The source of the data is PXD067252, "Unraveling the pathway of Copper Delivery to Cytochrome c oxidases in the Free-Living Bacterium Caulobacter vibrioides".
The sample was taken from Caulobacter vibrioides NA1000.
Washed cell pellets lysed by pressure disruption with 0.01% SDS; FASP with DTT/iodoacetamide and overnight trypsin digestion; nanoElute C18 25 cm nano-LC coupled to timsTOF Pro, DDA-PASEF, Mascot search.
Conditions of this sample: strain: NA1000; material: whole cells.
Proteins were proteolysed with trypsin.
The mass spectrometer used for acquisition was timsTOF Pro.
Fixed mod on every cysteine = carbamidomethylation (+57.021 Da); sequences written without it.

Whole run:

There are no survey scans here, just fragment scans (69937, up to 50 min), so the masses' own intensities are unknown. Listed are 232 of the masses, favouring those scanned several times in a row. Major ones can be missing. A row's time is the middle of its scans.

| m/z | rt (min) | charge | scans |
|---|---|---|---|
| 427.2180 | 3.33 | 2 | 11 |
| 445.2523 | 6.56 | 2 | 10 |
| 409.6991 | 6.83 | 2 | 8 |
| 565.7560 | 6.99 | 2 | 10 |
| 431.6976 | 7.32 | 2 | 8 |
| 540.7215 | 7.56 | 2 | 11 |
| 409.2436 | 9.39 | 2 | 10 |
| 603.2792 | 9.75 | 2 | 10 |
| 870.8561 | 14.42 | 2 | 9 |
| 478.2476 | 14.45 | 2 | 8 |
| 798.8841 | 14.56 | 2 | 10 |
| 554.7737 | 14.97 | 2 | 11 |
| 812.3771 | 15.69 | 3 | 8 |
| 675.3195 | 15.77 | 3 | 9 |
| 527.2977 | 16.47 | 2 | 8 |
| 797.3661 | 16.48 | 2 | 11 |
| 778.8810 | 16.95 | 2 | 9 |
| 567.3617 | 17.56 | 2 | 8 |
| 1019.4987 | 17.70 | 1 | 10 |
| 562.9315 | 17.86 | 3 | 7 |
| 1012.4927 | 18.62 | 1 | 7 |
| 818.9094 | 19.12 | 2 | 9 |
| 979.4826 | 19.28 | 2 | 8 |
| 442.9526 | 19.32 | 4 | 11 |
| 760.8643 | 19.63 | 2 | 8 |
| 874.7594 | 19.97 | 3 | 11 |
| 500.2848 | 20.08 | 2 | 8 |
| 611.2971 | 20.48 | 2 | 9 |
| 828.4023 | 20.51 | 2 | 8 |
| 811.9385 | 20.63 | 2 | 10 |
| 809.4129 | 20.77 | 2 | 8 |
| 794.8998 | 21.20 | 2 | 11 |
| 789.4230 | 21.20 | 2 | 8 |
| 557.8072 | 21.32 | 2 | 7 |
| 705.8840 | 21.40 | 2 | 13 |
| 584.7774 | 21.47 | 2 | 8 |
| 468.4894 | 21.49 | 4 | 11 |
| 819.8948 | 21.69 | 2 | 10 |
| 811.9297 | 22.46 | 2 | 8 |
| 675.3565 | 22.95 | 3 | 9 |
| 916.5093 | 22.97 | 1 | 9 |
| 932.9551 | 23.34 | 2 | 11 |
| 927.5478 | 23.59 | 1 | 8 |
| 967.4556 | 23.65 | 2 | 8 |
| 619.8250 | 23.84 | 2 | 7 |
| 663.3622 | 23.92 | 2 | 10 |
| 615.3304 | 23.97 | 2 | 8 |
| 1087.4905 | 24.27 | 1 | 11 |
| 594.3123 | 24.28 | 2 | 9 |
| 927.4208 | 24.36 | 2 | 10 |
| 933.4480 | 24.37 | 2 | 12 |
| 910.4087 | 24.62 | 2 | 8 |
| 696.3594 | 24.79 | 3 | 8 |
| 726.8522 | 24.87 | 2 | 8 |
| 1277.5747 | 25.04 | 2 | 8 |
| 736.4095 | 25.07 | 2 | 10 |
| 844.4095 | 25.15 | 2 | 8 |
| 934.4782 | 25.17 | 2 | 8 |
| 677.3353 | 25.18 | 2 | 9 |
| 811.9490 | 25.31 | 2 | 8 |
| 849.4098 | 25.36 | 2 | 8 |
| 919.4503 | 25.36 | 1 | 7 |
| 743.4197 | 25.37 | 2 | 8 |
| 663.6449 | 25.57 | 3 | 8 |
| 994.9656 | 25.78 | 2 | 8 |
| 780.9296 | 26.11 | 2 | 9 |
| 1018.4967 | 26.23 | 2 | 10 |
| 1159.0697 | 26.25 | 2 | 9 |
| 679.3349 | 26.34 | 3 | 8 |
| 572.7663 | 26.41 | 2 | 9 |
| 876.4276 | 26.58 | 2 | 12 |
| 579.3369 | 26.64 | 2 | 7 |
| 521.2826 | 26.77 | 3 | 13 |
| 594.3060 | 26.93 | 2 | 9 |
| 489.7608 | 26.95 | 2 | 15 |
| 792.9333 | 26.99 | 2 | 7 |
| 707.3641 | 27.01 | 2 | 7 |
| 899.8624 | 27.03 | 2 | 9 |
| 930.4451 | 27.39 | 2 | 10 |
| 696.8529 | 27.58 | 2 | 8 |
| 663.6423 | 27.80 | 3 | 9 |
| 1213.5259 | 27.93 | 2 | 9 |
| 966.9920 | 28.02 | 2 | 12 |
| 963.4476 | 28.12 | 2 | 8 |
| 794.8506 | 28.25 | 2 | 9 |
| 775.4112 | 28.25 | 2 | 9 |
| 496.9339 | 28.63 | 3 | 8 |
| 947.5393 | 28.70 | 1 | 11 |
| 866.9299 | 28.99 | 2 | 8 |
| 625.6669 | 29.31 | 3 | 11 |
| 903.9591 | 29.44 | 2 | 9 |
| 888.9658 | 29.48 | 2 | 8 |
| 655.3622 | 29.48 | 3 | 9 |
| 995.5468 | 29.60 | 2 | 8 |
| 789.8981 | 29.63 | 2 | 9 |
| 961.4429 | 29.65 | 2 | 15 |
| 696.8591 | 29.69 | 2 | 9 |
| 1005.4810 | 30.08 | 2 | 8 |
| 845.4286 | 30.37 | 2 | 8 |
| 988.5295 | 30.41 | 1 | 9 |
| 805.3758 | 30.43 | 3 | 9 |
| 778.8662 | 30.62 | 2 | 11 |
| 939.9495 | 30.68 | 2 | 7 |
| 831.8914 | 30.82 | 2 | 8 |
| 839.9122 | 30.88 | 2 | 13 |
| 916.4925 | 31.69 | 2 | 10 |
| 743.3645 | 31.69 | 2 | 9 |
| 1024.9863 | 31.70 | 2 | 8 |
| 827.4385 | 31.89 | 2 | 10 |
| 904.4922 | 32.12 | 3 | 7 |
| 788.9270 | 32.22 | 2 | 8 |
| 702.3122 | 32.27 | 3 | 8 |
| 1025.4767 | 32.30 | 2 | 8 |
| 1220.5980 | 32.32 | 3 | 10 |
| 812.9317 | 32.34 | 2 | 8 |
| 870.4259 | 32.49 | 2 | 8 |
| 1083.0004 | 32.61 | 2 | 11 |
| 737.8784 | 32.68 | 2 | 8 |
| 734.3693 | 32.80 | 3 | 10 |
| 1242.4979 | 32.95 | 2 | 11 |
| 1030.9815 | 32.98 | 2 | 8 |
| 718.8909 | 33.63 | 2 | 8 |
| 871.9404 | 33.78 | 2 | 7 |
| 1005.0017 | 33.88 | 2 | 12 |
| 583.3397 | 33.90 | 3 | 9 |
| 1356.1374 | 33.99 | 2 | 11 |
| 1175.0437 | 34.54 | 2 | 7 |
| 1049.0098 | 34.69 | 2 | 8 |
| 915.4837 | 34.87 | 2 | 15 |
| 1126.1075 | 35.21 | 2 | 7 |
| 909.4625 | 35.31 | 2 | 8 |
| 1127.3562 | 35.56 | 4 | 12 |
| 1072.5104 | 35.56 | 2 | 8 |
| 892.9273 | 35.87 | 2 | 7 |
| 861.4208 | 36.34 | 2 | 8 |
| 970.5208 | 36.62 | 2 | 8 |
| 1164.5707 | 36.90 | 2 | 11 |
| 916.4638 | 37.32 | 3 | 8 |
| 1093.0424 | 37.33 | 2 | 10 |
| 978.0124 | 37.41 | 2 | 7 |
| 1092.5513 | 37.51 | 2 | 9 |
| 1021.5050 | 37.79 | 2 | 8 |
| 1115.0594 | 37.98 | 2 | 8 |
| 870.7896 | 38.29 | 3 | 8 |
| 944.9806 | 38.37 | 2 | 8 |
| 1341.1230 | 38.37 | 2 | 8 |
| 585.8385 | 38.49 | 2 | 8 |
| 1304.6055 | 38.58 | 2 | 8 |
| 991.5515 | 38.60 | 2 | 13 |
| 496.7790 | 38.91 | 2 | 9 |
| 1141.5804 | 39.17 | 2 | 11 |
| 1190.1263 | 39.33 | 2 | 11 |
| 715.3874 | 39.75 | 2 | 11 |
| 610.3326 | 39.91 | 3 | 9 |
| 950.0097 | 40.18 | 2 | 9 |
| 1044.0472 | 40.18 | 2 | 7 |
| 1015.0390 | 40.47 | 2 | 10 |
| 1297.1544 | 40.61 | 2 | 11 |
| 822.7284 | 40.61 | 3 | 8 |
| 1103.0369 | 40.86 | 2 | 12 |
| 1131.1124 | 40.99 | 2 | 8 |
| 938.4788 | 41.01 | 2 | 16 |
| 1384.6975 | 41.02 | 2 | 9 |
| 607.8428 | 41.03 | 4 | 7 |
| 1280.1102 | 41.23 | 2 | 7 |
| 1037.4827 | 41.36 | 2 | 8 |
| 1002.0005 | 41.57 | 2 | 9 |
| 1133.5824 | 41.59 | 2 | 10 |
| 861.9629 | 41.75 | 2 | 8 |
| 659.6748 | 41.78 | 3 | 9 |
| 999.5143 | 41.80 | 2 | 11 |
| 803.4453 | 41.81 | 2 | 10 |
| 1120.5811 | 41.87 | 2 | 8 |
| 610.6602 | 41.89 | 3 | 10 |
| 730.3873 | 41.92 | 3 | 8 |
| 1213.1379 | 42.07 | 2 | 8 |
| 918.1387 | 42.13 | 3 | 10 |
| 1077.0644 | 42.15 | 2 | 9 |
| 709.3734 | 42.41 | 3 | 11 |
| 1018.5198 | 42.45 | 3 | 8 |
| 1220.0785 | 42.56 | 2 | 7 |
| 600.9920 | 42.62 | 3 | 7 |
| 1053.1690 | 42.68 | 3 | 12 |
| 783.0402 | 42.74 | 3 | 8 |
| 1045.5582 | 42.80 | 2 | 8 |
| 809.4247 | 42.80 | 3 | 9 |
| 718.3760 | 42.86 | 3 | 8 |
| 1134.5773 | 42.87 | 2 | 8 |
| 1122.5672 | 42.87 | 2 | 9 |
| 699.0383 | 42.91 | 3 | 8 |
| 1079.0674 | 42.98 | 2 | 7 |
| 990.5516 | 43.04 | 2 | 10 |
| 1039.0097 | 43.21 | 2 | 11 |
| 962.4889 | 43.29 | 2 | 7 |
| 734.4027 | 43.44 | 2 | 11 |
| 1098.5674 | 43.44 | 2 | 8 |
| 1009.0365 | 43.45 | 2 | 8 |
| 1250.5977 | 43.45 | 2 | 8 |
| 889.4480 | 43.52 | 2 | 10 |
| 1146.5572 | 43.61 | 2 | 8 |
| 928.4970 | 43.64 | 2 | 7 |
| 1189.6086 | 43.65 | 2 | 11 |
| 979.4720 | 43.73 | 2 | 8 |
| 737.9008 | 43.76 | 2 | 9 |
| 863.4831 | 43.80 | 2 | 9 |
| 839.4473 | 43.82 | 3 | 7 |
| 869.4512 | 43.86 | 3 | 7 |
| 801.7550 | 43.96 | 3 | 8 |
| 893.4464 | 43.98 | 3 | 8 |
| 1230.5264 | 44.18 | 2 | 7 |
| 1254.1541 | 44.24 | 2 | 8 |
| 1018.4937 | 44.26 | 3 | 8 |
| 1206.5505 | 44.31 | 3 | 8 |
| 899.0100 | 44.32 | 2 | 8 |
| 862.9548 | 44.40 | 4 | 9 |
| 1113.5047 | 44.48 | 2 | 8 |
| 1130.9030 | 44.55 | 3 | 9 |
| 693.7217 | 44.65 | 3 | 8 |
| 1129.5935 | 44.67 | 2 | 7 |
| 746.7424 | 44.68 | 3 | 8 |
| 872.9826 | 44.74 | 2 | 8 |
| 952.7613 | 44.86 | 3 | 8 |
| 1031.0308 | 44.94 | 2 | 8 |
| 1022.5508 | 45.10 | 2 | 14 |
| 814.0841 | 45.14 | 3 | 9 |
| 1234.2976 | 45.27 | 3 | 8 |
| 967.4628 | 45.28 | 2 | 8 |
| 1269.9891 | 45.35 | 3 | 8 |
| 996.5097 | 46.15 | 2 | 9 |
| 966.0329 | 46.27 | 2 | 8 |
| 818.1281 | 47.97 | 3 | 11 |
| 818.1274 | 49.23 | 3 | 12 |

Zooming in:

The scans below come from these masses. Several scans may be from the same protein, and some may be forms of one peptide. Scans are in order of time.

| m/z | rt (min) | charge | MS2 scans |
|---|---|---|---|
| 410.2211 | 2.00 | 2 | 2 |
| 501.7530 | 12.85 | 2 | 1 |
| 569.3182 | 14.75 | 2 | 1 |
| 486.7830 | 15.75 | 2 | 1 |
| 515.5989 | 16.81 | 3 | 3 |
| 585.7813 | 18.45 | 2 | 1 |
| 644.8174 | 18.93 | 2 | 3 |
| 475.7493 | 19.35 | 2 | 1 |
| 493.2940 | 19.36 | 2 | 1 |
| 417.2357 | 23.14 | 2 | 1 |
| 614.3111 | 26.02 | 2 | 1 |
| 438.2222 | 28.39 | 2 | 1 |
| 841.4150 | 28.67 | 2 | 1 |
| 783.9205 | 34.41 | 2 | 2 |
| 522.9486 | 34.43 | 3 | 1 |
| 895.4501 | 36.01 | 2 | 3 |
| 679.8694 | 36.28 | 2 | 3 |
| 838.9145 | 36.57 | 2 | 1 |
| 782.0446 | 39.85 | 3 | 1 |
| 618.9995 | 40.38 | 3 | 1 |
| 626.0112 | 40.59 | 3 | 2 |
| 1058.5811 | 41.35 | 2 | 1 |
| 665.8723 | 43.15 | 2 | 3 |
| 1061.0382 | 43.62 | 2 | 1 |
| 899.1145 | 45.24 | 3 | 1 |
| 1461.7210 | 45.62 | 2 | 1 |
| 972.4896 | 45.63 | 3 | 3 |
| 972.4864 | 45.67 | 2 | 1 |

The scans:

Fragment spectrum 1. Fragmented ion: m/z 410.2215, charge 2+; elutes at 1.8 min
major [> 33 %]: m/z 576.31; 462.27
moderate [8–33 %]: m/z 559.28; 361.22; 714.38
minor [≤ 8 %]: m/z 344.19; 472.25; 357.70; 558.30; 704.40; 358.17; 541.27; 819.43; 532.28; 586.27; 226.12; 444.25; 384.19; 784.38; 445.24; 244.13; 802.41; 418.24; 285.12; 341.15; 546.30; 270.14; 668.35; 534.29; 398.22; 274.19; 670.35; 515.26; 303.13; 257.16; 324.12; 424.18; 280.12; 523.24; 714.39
Interpretation: DKNTSVR
Match confidence: confident
Protein: Beta-barrel porin type 2 (CCNA_00162, A0A0H3C3X1)
Peak annotations: 576.31 -> y5 | 462.27 -> y4 | 559.28 -> y5-NH3 | 361.22 -> y3 | 344.19 -> y3-NH3 | 558.30 -> y5-H2O | 704.40 -> y6 | 358.17 -> b3 | 819.43 -> prec | 226.12 -> b2-H2O | 444.25 -> y4-H2O | 445.24 -> y4-NH3 | 244.13 -> b2 | 285.12 -> internal NTS-H2O | 341.15 -> b3-NH3 | 274.19 -> y2 | 303.13 -> internal NTS | 257.16 -> y2-NH3

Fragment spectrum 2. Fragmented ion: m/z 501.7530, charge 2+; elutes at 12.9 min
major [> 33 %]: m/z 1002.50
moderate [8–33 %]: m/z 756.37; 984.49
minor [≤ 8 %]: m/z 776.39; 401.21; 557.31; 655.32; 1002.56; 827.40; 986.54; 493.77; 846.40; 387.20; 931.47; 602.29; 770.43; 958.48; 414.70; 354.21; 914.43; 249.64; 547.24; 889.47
Interpretation: no reliable match

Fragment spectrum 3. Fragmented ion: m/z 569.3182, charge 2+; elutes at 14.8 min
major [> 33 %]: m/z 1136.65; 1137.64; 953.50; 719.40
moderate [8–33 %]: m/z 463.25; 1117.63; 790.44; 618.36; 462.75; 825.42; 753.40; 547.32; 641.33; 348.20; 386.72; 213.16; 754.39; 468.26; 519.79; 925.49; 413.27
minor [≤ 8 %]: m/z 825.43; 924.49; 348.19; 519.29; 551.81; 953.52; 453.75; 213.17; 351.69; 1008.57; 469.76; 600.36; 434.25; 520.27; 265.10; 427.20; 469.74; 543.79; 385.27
Interpretation: AIYATATGNKK
Match confidence: confident
Protein: Beta-barrel porin type 2 (CCNA_00162, A0A0H3C3X1)
Peak annotations: 953.50 -> y9 | 719.40 -> y7 | 790.44 -> y8 | 618.36 -> y6 | 547.32 -> y5 | 348.20 -> b3 | 386.72 -> y8-H2O^2+ | 468.26 -> y9-H2O^2+ | 351.69 -> y7-NH3^2+ | 600.36 -> y6-H2O | 520.27 -> b5

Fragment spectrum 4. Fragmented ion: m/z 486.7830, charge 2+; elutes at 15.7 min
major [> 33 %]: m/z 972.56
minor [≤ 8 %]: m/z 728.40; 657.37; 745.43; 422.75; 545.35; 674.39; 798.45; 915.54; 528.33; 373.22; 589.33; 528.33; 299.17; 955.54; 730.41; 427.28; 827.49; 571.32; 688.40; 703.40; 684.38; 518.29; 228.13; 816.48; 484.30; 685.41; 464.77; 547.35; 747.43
Interpretation: GAVAETIRR
Match confidence: confident
Protein: BolA protein (CCNA_03106, A0A0H3CAS4)
Peak annotations: 972.56 -> prec | 728.40 -> y6-NH3 | 657.37 -> y5-NH3 | 745.43 -> y6 | 422.75 -> y7^2+ | 545.35 -> y4 | 674.39 -> y5 | 798.45 -> b8 | 915.54 -> y8 | 373.22 -> y6^2+ | 528.33 -> y4-NH3 | 299.17 -> b4 | 427.28 -> y3-NH3 | 827.49 -> y7-NH3 | 228.13 -> b3

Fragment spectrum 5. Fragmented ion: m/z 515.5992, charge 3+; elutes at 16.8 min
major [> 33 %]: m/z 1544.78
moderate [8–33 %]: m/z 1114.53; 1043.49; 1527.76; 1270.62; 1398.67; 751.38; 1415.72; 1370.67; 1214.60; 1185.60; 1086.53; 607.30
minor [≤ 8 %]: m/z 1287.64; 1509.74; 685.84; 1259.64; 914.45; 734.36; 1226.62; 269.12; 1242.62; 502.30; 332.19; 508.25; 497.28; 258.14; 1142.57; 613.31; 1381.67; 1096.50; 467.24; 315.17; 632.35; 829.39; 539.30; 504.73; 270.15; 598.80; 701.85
Interpretation: ERPRPDYEAVGQK
Match confidence: confident
Protein: Beta-barrel porin type 2 (CCNA_00162, A0A0H3C3X1)
Peak annotations: 1544.78 -> prec | 1114.53 -> b9 | 1043.49 -> b8 | 1270.62 -> b11 | 1398.67 -> b12 | 751.38 -> b6 | 1086.53 -> a9 | 607.30 -> b10^2+ | 1259.64 -> y11 | 914.45 -> b7 | 734.36 -> b6-NH3 | 269.12 -> b2-NH3 | 1242.62 -> y11-NH3 | 502.30 -> y5 | 332.19 -> y3 | 315.17 -> y3-NH3 | 539.30 -> b4 | 270.15 -> b4^2+

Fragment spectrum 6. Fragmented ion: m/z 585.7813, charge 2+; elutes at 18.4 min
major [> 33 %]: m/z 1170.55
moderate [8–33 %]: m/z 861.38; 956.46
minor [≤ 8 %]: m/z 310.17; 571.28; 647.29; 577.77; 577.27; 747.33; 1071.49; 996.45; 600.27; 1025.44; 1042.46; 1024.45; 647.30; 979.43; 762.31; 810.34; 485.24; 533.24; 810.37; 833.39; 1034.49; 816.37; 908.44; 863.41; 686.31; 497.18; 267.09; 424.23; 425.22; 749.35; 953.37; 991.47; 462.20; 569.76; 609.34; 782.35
Interpretation: VDNRDFNYK
Match confidence: confident
Protein: Beta-barrel porin type 2 (CCNA_00162, A0A0H3C3X1)
Peak annotations: 1170.55 -> prec | 861.38 -> b7 | 956.46 -> y7 | 310.17 -> y2 | 571.28 -> y4 | 577.77 -> prec-NH3^2+ isotope | 577.27 -> prec-NH3^2+ | 747.33 -> b6 | 1071.49 -> y8 | 996.45 -> a8 | 600.27 -> b5 | 1024.45 -> b8 | 485.24 -> b4 | 533.24 -> internal NRDF | 833.39 -> a7 | 686.31 -> y5

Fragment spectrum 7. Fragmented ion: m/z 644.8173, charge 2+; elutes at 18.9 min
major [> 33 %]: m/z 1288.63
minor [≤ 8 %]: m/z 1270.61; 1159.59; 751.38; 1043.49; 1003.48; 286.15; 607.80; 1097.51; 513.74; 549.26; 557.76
Against scan 5, the neutral mass is about 256.16 Da lighter. Shared peaks include that scan's b6 and b8. Moved by the same mass: scan 5's y11 to 1003.48 (y9 here).
Interpretation: ERPRPDYEAVG
Match confidence: confident
Protein: Beta-barrel porin type 2 (CCNA_00162, A0A0H3C3X1)
Peak annotations: 1288.63 -> prec | 1159.59 -> y10 | 751.38 -> b6 | 1043.49 -> b8 | 1003.48 -> y9 | 286.15 -> b2 | 1097.51 -> b9-NH3 | 513.74 -> b8-NH3^2+ | 549.26 -> b9-NH3^2+ | 557.76 -> b9^2+

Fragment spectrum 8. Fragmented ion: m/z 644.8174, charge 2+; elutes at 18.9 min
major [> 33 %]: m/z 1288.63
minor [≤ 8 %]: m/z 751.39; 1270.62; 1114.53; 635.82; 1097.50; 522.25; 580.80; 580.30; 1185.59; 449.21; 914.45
Against scan 5, the neutral mass is about 256.16 Da lighter. Recurring here: scan 5's b6, b7 and b9.
Interpretation: ERPRPDYEAVG
Match confidence: confident
Protein: Beta-barrel porin type 2 (CCNA_00162, A0A0H3C3X1)
Peak annotations: 1288.63 -> prec | 751.39 -> b6 | 1114.53 -> b9 | 635.82 -> prec-H2O^2+ | 1097.50 -> b9-NH3 | 522.25 -> b8^2+ | 580.80 -> y10^2+ isotope | 580.30 -> y10^2+ | 449.21 -> b7-NH3^2+ | 914.45 -> b7

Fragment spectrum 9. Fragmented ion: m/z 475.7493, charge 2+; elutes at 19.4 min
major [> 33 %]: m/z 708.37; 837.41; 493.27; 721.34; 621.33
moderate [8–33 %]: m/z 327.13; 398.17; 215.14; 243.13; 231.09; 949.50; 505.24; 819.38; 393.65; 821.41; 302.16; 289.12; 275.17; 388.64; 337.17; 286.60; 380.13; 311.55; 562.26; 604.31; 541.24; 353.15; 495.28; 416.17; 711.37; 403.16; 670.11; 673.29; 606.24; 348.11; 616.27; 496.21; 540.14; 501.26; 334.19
Interpretation: IESQAFAGK
Match confidence: confident
Protein: BolA protein (CCNA_03106, A0A0H3CAS4)
Peak annotations: 708.37 -> y7 | 837.41 -> y8 | 493.27 -> y5 | 621.33 -> y6 | 215.14 -> a2 | 243.13 -> b2 | 819.38 -> y8-H2O | 275.17 -> y3 | 604.31 -> y6-NH3

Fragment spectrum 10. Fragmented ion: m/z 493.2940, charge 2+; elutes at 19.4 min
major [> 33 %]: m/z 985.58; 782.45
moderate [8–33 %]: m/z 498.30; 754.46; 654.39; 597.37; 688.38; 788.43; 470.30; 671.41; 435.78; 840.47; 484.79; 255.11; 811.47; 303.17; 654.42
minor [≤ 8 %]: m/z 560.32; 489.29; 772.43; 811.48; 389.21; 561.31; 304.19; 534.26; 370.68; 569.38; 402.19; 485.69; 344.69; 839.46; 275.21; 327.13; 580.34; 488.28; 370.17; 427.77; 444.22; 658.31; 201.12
Interpretation: DRLLVGQGK
Match confidence: confident
Protein: Heme A synthase (ctaA, B8H551)
Peak annotations: 985.58 -> prec | 782.45 -> b7 | 498.30 -> b4 | 654.39 -> b6 | 597.37 -> b5 | 435.78 -> y8^2+ | 484.79 -> prec-NH3^2+ | 255.11 -> b2-NH3 | 811.47 -> a8 | 389.21 -> y4 | 569.38 -> a5 | 839.46 -> b8 | 580.34 -> b5-NH3 | 488.28 -> y5

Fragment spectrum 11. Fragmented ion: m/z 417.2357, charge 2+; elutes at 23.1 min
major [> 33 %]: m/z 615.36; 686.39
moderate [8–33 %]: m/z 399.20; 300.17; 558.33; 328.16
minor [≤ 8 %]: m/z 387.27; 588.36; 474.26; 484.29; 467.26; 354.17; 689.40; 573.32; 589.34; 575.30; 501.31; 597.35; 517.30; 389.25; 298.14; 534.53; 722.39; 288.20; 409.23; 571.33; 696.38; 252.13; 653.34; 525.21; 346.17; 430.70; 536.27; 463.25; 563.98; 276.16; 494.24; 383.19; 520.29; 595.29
Interpretation: FAGGNVIR
Match confidence: confident
Protein: Beta-barrel porin type 2 (CCNA_00162, A0A0H3C3X1)
Peak annotations: 615.36 -> y6 | 686.39 -> y7 | 558.33 -> y5 | 328.16 -> internal GGNV | 387.27 -> y3 | 484.29 -> y4-NH3 | 501.31 -> y4 | 288.20 -> y2

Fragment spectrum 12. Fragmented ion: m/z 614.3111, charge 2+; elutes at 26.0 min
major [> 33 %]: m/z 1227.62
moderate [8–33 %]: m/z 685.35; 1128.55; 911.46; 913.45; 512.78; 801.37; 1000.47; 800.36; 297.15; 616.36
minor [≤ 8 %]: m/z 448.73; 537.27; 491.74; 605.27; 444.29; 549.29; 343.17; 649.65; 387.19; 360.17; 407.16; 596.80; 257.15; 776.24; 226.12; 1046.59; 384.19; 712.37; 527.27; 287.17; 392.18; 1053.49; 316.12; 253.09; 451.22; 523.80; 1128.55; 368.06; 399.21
Interpretation: VGASIDHELMR
Match confidence: confident
Protein: Beta-barrel porin type 2 (CCNA_00162, A0A0H3C3X1)
Peak annotations: 685.35 -> y5 | 1128.55 -> y10 | 913.45 -> y7 | 1000.47 -> y8 | 800.36 -> y6 | 297.15 -> b4-H2O | 448.73 -> y7-NH3^2+ | 491.74 -> y8-H2O^2+ | 343.17 -> y5^2+ | 527.27 -> b10^2+ | 392.18 -> y6-NH3^2+ | 1053.49 -> b10

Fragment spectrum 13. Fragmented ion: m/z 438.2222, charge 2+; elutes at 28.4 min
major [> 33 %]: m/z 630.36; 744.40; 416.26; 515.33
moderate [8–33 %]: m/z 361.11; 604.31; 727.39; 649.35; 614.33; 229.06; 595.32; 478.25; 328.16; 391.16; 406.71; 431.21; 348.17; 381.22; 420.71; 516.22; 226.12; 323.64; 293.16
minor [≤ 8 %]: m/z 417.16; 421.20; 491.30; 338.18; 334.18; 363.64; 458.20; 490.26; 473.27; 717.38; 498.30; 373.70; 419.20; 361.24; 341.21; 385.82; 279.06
Interpretation: MNDVLQR
Match confidence: confident
Protein: Probable coniferyl aldehyde dehydrogenase (calB, Q9A777)
Peak annotations: 630.36 -> y5 | 744.40 -> y6 | 416.26 -> y3 | 515.33 -> y4 | 361.11 -> b3 | 727.39 -> y6-NH3 | 229.06 -> b2-NH3 | 498.30 -> y4-NH3

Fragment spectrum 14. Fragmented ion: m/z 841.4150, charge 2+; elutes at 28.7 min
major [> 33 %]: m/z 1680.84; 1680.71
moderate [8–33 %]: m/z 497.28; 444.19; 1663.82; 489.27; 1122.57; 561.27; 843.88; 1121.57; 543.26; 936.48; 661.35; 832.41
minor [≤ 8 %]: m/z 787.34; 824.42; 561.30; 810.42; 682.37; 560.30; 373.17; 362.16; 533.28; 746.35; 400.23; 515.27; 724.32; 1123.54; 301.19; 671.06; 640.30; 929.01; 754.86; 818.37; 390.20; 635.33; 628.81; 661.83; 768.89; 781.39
Interpretation: VGGM[Oxidation]TVGQFQTAVQDK
Match confidence: fairly confident
Protein: Polysaccharide export protein (CCNA_00168, A0A0H3C4L8)
Peak annotations: 444.19 -> b5-H2O | 489.27 -> y4 | 1122.57 -> y10 isotope | 561.27 -> b6 | 1121.57 -> y10 | 543.26 -> b6-H2O | 936.48 -> y8 | 661.35 -> y6 | 832.41 -> prec-H2O^2+ | 560.30 -> y5 | 373.17 -> y3-NH3 | 533.28 -> a6 | 746.35 -> b8 | 754.86 -> y14-NH3^2+ | 390.20 -> y3

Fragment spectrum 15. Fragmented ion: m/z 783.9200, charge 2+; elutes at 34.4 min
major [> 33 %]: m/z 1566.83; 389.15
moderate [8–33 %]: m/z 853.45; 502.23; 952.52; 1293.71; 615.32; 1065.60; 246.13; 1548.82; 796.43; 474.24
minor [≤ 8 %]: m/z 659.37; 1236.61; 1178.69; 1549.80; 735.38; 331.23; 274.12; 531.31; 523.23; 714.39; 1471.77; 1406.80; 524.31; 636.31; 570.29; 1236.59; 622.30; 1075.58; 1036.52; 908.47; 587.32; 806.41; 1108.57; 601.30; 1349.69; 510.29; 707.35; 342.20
Interpretation: CIDLLVGHQAEIAK
Match confidence: confident
Protein: Probable coniferyl aldehyde dehydrogenase (calB, Q9A777)
Peak annotations: 1566.83 -> prec | 389.15 -> b3 | 853.45 -> y8 | 502.23 -> b4 | 952.52 -> y9 | 1293.71 -> y12 | 615.32 -> b5 | 1065.60 -> y10 | 246.13 -> a2 | 796.43 -> y7 | 474.24 -> a4 | 659.37 -> y6 | 1236.61 -> b11 | 1178.69 -> y11 | 331.23 -> y3 | 274.12 -> b2 | 531.31 -> y5 | 714.39 -> b6 | 1406.80 -> y13 | 524.31 -> y10-H2O^2+ | 1036.52 -> b9 | 908.47 -> b8 | 587.32 -> a5 | 1349.69 -> b12 | 342.20 -> internal IDL

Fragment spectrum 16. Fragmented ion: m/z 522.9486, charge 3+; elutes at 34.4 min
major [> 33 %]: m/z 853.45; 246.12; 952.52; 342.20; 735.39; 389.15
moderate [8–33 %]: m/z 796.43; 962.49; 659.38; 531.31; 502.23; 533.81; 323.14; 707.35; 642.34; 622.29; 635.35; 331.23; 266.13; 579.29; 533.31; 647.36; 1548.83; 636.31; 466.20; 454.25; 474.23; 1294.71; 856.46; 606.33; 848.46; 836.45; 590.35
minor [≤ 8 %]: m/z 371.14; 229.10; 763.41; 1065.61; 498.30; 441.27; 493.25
Same neutral mass as scan 15, at another charge and at about the same time. Shared peaks include that scan's b4, y3, y5, y6, y7, y8, y9 and y10.
Interpretation: CIDLLVGHQAEIAK
Match confidence: confident
Protein: Probable coniferyl aldehyde dehydrogenase (calB, Q9A777)
Peak annotations: 853.45 -> y8 | 246.12 -> a2 | 952.52 -> y9 | 342.20 -> internal IDL | 389.15 -> b3 | 796.43 -> y7 | 659.38 -> y6 | 531.31 -> y5 | 502.23 -> b4 | 642.34 -> y6-NH3 | 331.23 -> y3 | 266.13 -> internal HQ | 533.31 -> y10^2+ | 647.36 -> y12^2+ | 466.20 -> internal HQAE | 474.23 -> a4 | 371.14 -> b3-H2O | 1065.61 -> y10 | 441.27 -> internal DLLV

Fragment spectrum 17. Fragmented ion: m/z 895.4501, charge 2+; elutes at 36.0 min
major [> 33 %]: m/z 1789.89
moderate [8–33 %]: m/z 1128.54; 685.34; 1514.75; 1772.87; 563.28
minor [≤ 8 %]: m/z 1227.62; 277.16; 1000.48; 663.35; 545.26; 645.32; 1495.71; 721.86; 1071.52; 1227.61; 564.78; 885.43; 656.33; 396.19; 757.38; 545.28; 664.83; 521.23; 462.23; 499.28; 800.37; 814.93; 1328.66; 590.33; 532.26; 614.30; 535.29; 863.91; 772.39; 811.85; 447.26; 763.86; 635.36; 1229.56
Relative to scan 12, the neutral mass is about 562.28 Da heavier. Recurring here: scan 12's y5, y6, y8 and y10.
Interpretation: YIANTVGASIDHELMR
Match confidence: confident
Protein: Beta-barrel porin type 2 (CCNA_00162, A0A0H3C3X1)
Peak annotations: 1789.89 -> prec | 1128.54 -> y10 | 685.34 -> y5 | 563.28 -> b5 | 1227.62 -> y11 | 277.16 -> b2 | 1000.48 -> y8 | 545.26 -> b5-H2O | 645.32 -> b6-NH3 | 1495.71 -> y14-H2O | 721.86 -> y13^2+ | 1071.52 -> y9 | 564.78 -> y10^2+ | 656.33 -> y12-NH3^2+ | 757.38 -> y14^2+ | 664.83 -> y12^2+ | 462.23 -> b4 | 800.37 -> y6 | 1328.66 -> y12 | 614.30 -> y11^2+ | 535.29 -> a5 | 772.39 -> b8-H2O

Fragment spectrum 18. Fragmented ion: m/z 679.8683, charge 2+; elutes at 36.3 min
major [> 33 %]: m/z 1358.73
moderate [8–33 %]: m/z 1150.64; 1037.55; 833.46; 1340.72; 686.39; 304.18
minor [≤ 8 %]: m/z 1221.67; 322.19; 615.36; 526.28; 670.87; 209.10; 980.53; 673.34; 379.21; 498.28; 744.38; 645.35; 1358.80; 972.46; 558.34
Relative to scan 11, this peptide measures about 525.27 Da heavier. The peaks in common include that scan's y5, y6 and y7.
Interpretation: HALGFFAGGNVIR
Match confidence: confident
Protein: Beta-barrel porin type 2 (CCNA_00162, A0A0H3C3X1)
Peak annotations: 1358.73 -> prec | 1150.64 -> y11 | 1037.55 -> y10 | 833.46 -> y8 | 686.39 -> y7 | 304.18 -> b3-H2O | 1221.67 -> y12 | 322.19 -> b3 | 615.36 -> y6 | 526.28 -> b5 | 670.87 -> prec-H2O^2+ | 209.10 -> b2 | 980.53 -> y9 | 673.34 -> b6 | 379.21 -> b4 | 498.28 -> a5 | 744.38 -> b7 | 645.35 -> a6 | 972.46 -> b10 | 558.34 -> y5

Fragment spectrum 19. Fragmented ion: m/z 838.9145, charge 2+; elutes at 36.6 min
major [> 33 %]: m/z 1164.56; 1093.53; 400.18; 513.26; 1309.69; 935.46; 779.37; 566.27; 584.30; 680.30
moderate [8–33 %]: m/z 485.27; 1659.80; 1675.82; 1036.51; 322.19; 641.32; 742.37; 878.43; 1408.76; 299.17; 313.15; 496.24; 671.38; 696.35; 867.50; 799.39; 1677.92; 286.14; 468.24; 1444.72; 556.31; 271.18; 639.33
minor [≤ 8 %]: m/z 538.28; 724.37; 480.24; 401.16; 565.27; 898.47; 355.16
Interpretation: DVANIAGTGVVDQDFR
Match confidence: confident
Protein: Beta-barrel porin type 2 (CCNA_00162, A0A0H3C3X1)
Peak annotations: 1164.56 -> y11 | 1093.53 -> y10 | 400.18 -> b4 | 513.26 -> b5 | 935.46 -> y8 | 779.37 -> y6 | 584.30 -> b6 | 680.30 -> y5 | 485.27 -> a5 | 1036.51 -> y9 | 322.19 -> y2 | 641.32 -> b7 | 742.37 -> b8 | 878.43 -> y7 | 299.17 -> internal ANI | 496.24 -> b5-NH3 | 696.35 -> y13^2+ | 799.39 -> b9 | 286.14 -> b3 | 1444.72 -> y14-H2O | 556.31 -> a6 | 639.33 -> y12^2+ | 724.37 -> b8-H2O | 565.27 -> y4 | 898.47 -> b10

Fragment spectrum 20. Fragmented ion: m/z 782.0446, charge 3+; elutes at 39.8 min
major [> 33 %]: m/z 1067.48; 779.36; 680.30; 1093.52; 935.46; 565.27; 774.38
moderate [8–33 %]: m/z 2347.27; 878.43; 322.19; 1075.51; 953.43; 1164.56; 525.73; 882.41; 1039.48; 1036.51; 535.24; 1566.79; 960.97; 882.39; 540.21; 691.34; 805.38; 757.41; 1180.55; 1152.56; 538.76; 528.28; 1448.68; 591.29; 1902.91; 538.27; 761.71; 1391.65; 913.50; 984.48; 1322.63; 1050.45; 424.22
Compared with scan 19, this peptide measures about 667.30 Da heavier. Recurring here: scan 19's y4, y5, y6, y7, y8, y9, y10 and y11. Moved by the same mass: that scan's b3 to 953.43 (b8 here), b4 to 1067.48 (b9 here), b5 to 1180.55 (b10 here).
Interpretation: DFNYKDVANIAGTGVVDQDFR
Match confidence: confident
Protein: Beta-barrel porin type 2 (CCNA_00162, A0A0H3C3X1)
Peak annotations: 1067.48 -> b9 | 779.36 -> y6 | 680.30 -> y5 | 1093.52 -> y10 | 935.46 -> y8 | 565.27 -> y4 | 774.38 -> b15-H2O^2+ | 878.43 -> y7 | 322.19 -> y2 | 1075.51 -> y10-H2O | 953.43 -> b8 | 1164.56 -> y11 | 525.73 -> b9-NH3^2+ | 1039.48 -> a9 | 1036.51 -> y9 | 882.39 -> b7 | 540.21 -> b4 | 1180.55 -> b10 | 1152.56 -> a10 | 538.76 -> y10-H2O^2+ isotope | 1448.68 -> b14-H2O | 538.27 -> y10-H2O^2+ | 1391.65 -> b13-H2O | 984.48 -> y18^2+ | 1050.45 -> b9-NH3

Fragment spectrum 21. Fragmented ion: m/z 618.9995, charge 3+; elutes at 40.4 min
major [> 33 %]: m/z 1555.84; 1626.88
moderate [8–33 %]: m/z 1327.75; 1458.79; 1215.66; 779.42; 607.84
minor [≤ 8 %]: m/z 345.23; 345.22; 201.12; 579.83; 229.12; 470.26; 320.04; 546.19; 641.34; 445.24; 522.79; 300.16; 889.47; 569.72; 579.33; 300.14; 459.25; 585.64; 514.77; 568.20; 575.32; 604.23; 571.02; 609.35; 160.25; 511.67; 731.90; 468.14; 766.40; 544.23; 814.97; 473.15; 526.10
Interpretation: DIAPMLGLRPPYGEGIR
Match confidence: confident
Protein: Probable coniferyl aldehyde dehydrogenase (calB, Q9A777)
Peak annotations: 1555.84 -> y14 | 1626.88 -> y15 | 1327.75 -> y12 | 1458.79 -> y13 | 607.84 -> y11^2+ | 345.23 -> y3 | 201.12 -> a2 | 229.12 -> b2 | 641.34 -> b6 | 522.79 -> y9^2+ | 300.16 -> b3 | 579.33 -> y10^2+ | 300.14 -> internal APM

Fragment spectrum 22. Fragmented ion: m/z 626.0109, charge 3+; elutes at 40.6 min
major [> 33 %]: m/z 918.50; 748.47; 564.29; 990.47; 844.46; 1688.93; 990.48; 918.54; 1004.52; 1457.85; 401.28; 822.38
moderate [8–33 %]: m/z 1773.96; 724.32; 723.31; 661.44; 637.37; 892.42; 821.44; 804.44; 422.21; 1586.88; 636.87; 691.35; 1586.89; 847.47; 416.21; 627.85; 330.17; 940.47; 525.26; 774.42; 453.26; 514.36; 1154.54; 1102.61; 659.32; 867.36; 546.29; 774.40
Interpretation: TSTEGKPQEGISFLLLR
Match confidence: confident
Protein: Acyl-CoA dehydrogenase (CCNA_02215, A0A0H3C9U5)
Peak annotations: 748.47 -> y6 | 844.46 -> y15^2+ | 1457.85 -> y13 | 401.28 -> y3 | 661.44 -> y5 | 637.37 -> y11^2+ isotope | 636.87 -> y11^2+ | 1586.89 -> y14 | 627.85 -> y11-H2O^2+ | 525.26 -> internal PQEGI | 514.36 -> y4
Probably mixed in: AHVQQPLAIPETMSLLK (3+, m/z 626.01): 564.29 -> b5 | 774.42 -> b7 | 821.44 -> y7 | 918.50 -> y8 | 1102.61 -> y10

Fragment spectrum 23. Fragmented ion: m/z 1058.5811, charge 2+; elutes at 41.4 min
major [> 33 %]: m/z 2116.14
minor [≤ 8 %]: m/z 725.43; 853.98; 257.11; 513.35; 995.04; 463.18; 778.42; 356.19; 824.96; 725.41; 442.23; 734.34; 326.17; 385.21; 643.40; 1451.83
Interpretation: GPWAGPVSAGAVILDPDRIPK
Match confidence: tentative
Protein: Ribonuclease HII (rnhB, B8GZ34), if the peptide is right
Peak annotations: 725.43 -> y6 | 513.35 -> y4 | 1451.83 -> y14

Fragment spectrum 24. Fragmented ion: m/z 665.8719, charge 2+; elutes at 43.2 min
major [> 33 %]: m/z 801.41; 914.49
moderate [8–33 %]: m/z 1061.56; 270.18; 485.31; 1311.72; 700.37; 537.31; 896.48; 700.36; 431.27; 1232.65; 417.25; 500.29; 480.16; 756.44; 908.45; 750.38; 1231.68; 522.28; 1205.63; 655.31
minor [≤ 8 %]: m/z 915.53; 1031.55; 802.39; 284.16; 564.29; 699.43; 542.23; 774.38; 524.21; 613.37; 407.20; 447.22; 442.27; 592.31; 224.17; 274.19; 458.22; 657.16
Interpretation: VGLFLTYNYLK
Match confidence: confident
Protein: Beta-barrel porin type 2 (CCNA_00162, A0A0H3C3X1)
Peak annotations: 801.41 -> y6 | 914.49 -> y7 | 1061.56 -> y8 | 270.18 -> b3 | 537.31 -> y4 | 896.48 -> y7-H2O | 700.36 -> y5 | 417.25 -> b4 | 1231.68 -> y10 | 522.28 -> y8-H2O^2+ | 613.37 -> b6-H2O

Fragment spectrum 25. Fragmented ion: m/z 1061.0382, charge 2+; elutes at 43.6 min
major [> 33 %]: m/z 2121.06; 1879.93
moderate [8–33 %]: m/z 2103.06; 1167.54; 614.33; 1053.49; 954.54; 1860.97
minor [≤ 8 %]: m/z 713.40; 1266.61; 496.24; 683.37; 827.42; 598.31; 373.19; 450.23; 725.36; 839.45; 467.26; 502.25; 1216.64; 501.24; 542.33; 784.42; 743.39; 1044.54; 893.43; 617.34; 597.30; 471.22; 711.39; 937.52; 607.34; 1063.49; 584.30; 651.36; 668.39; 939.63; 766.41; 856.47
Interpretation: QIPQFQLVNPDMTLEGYK
Match confidence: fairly confident
Protein: Heme A synthase (ctaA, B8H551)
Peak annotations: 2121.06 -> prec | 1879.93 -> y16 | 1167.54 -> y10 | 614.33 -> b5 | 1053.49 -> y9 | 954.54 -> b8 | 713.40 -> internal PQFQLV | 1266.61 -> y11 | 496.24 -> y4 | 373.19 -> internal PQF | 450.23 -> b4-NH3 | 725.36 -> b6-NH3 | 467.26 -> b4 | 501.24 -> internal PQFQ | 597.30 -> b5-NH3 | 937.52 -> b8-NH3

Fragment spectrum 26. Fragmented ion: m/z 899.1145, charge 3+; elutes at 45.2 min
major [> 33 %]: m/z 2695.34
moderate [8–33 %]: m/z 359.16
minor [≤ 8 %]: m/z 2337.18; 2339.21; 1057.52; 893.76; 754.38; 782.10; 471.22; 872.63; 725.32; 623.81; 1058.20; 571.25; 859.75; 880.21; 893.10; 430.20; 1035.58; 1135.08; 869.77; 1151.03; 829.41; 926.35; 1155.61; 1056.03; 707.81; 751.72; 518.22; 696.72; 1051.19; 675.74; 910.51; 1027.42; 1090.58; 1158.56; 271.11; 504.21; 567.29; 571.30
Interpretation: MVMHALAEELAGPVHALSIHASAPGDA
Match confidence: tentative
Protein: BolA protein (CCNA_03106, A0A0H3CAS4), if the peptide is right
Peak annotations: 2695.34 -> prec | 359.16 -> y4 | 2337.18 -> b23 | 754.38 -> b7 | 725.32 -> y8 | 623.81 -> y13^2+ | 893.10 -> prec-H2O^3+ | 829.41 -> b16^2+

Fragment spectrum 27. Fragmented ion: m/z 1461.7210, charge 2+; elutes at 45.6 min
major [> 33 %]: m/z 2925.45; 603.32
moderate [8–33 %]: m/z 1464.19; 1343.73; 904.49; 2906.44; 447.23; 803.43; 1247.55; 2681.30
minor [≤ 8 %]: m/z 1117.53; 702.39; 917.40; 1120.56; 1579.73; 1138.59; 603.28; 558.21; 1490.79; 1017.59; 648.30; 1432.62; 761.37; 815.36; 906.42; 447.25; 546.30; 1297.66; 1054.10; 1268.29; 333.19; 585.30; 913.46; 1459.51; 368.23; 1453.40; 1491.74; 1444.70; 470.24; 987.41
Interpretation: EISGFNANANVEWFPTQLTTVGVNASR
Match confidence: fairly confident
Protein: Beta-barrel porin type 2 (CCNA_00162, A0A0H3C3X1)
Peak annotations: 603.32 -> y6 | 1343.73 -> y13 | 904.49 -> y9 | 447.23 -> y4 | 803.43 -> y8 | 1117.53 -> b11 | 702.39 -> y7 | 1579.73 -> b14 | 1490.79 -> y14 | 1017.59 -> y10 | 648.30 -> b6 | 815.36 -> b8-H2O | 546.30 -> y5 | 333.19 -> y3 | 585.30 -> y6-H2O

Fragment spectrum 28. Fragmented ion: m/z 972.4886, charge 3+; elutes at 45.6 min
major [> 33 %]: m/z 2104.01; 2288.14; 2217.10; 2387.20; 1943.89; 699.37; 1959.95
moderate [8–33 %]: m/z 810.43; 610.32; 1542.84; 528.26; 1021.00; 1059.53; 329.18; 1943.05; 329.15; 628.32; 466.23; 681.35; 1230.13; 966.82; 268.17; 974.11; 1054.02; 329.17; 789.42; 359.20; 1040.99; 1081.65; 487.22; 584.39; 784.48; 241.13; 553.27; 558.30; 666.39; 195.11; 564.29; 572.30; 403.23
Interpretation: SIQEAVALGSPGYIANTVGASIDHELM[Oxidation]R
Match confidence: fairly confident
Protein: Beta-barrel porin type 2 (CCNA_00162, A0A0H3C3X1)
Peak annotations: 2104.01 -> y20 | 2288.14 -> y22 | 2217.10 -> y21 | 2387.20 -> y23 | 699.37 -> b7 | 1959.95 -> y18 | 610.32 -> b6-H2O | 329.18 -> b3 | 329.15 -> internal QEA | 628.32 -> b6 | 681.35 -> b7-H2O | 966.82 -> prec-NH3^3+ | 564.29 -> y4

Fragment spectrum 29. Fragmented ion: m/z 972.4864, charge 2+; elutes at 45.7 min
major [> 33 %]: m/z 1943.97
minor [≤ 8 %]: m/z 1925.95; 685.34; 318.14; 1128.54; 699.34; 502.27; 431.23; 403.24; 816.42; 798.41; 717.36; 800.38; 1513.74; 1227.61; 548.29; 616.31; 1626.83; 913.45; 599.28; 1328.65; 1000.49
Compared with scan 17, this peptide measures about 154.07 Da heavier. Shared peaks include that scan's y5, y6, y8, y10, y11 and y12. Shifted by that mass: that scan's b2 to 431.23 (b4 here), b4 to 616.31 (b6 here), b5 to 717.36 (b7 here).
Interpretation: PGYIANTVGASIDHELMR
Match confidence: confident
Protein: Beta-barrel porin type 2 (CCNA_00162, A0A0H3C3X1)
Peak annotations: 1943.97 -> prec | 685.34 -> y5 | 318.14 -> b3 | 1128.54 -> y10 | 699.34 -> b7-H2O | 502.27 -> b5 | 431.23 -> b4 | 403.24 -> a4 | 816.42 -> b8 | 798.41 -> b8-H2O | 717.36 -> b7 | 800.38 -> y6 | 1513.74 -> y14 | 1227.61 -> y11 | 548.29 -> y4 | 616.31 -> b6 | 1626.83 -> y15 | 913.45 -> y7 | 599.28 -> b6-NH3 | 1328.65 -> y12 | 1000.49 -> y8

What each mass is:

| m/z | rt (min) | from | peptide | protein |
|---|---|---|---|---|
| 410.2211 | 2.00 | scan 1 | DKNTSVR | Beta-barrel porin type 2 (A0A0H3C3X1) |
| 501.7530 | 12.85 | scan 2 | unknown | - |
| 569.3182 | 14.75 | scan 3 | AIYATATGNKK | Beta-barrel porin type 2 (A0A0H3C3X1) |
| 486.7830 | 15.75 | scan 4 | GAVAETIRR | BolA protein (A0A0H3CAS4) |
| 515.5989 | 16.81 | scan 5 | ERPRPDYEAVGQK | Beta-barrel porin type 2 (A0A0H3C3X1) |
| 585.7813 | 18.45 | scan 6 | VDNRDFNYK | Beta-barrel porin type 2 (A0A0H3C3X1) |
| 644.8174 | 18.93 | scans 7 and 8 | ERPRPDYEAVG | Beta-barrel porin type 2 (A0A0H3C3X1) |
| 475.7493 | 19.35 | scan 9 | IESQAFAGK | BolA protein (A0A0H3CAS4) |
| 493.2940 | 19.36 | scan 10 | DRLLVGQGK | ctaA |
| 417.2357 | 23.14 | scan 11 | FAGGNVIR | Beta-barrel porin type 2 (A0A0H3C3X1) |
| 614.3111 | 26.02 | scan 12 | VGASIDHELMR | Beta-barrel porin type 2 (A0A0H3C3X1) |
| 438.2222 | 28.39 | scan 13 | MNDVLQR | calB |
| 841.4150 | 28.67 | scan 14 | VGGM[Oxidation]TVGQFQTAVQDK | Polysaccharide export protein (A0A0H3C4L8) |
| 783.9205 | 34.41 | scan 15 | CIDLLVGHQAEIAK | calB |
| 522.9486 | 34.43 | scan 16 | CIDLLVGHQAEIAK | calB |
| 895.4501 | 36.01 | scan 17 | YIANTVGASIDHELMR | Beta-barrel porin type 2 (A0A0H3C3X1) |
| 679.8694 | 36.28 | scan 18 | HALGFFAGGNVIR | Beta-barrel porin type 2 (A0A0H3C3X1) |
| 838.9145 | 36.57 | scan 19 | DVANIAGTGVVDQDFR | Beta-barrel porin type 2 (A0A0H3C3X1) |
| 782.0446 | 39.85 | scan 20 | DFNYKDVANIAGTGVVDQDFR | Beta-barrel porin type 2 (A0A0H3C3X1) |
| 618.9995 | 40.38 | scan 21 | DIAPMLGLRPPYGEGIR | calB |
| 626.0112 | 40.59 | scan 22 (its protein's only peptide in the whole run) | TSTEGKPQEGISFLLLR | Acyl-CoA dehydrogenase (A0A0H3C9U5) (rests on one peptide) |
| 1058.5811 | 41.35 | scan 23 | GPWAGPVSAGAVILDPDRIPK (uncertain) | rnhB, if the peptide is right |
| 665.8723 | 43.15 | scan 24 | VGLFLTYNYLK | Beta-barrel porin type 2 (A0A0H3C3X1) |
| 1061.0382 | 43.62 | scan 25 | QIPQFQLVNPDMTLEGYK | ctaA |
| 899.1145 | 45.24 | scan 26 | MVMHALAEELAGPVHALSIHASAPGDA (uncertain) | BolA protein (A0A0H3CAS4), if the peptide is right |
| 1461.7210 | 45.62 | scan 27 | EISGFNANANVEWFPTQLTTVGVNASR | Beta-barrel porin type 2 (A0A0H3C3X1) |
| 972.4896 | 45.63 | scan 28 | SIQEAVALGSPGYIANTVGASIDHELM[Oxidation]R | Beta-barrel porin type 2 (A0A0H3C3X1) |
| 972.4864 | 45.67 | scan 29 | PGYIANTVGASIDHELMR | Beta-barrel porin type 2 (A0A0H3C3X1) |

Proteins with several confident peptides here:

- Scans 1, 3, 5, 6, 7, 8, 11, 12, 17, 18, 19, 20, 24, 27, 28 and 29: 15 peptides of Beta-barrel porin type 2 (CCNA_00162, A0A0H3C3X1). These scans cover residues 33-52, 100-112, 190-214, 234-244, 294-348 and 387-397 of its 422 residues.
- Scans 4 and 9: 2 peptides of BolA protein (CCNA_03106, A0A0H3CAS4). These scans cover residues 3-11 and 49-57 of its 91 residues. Scan 26 may belong here too.
- Scans 10 and 25: 2 peptides of Heme A synthase (ctaA, B8H551). These scans cover residues 70-87 and 281-289 of its 343 residues.
- Scans 13, 15, 16 and 21: 3 peptides of Probable coniferyl aldehyde dehydrogenase (calB, Q9A777). These scans cover residues 16-22, 45-58 and 460-476 of its 485 residues.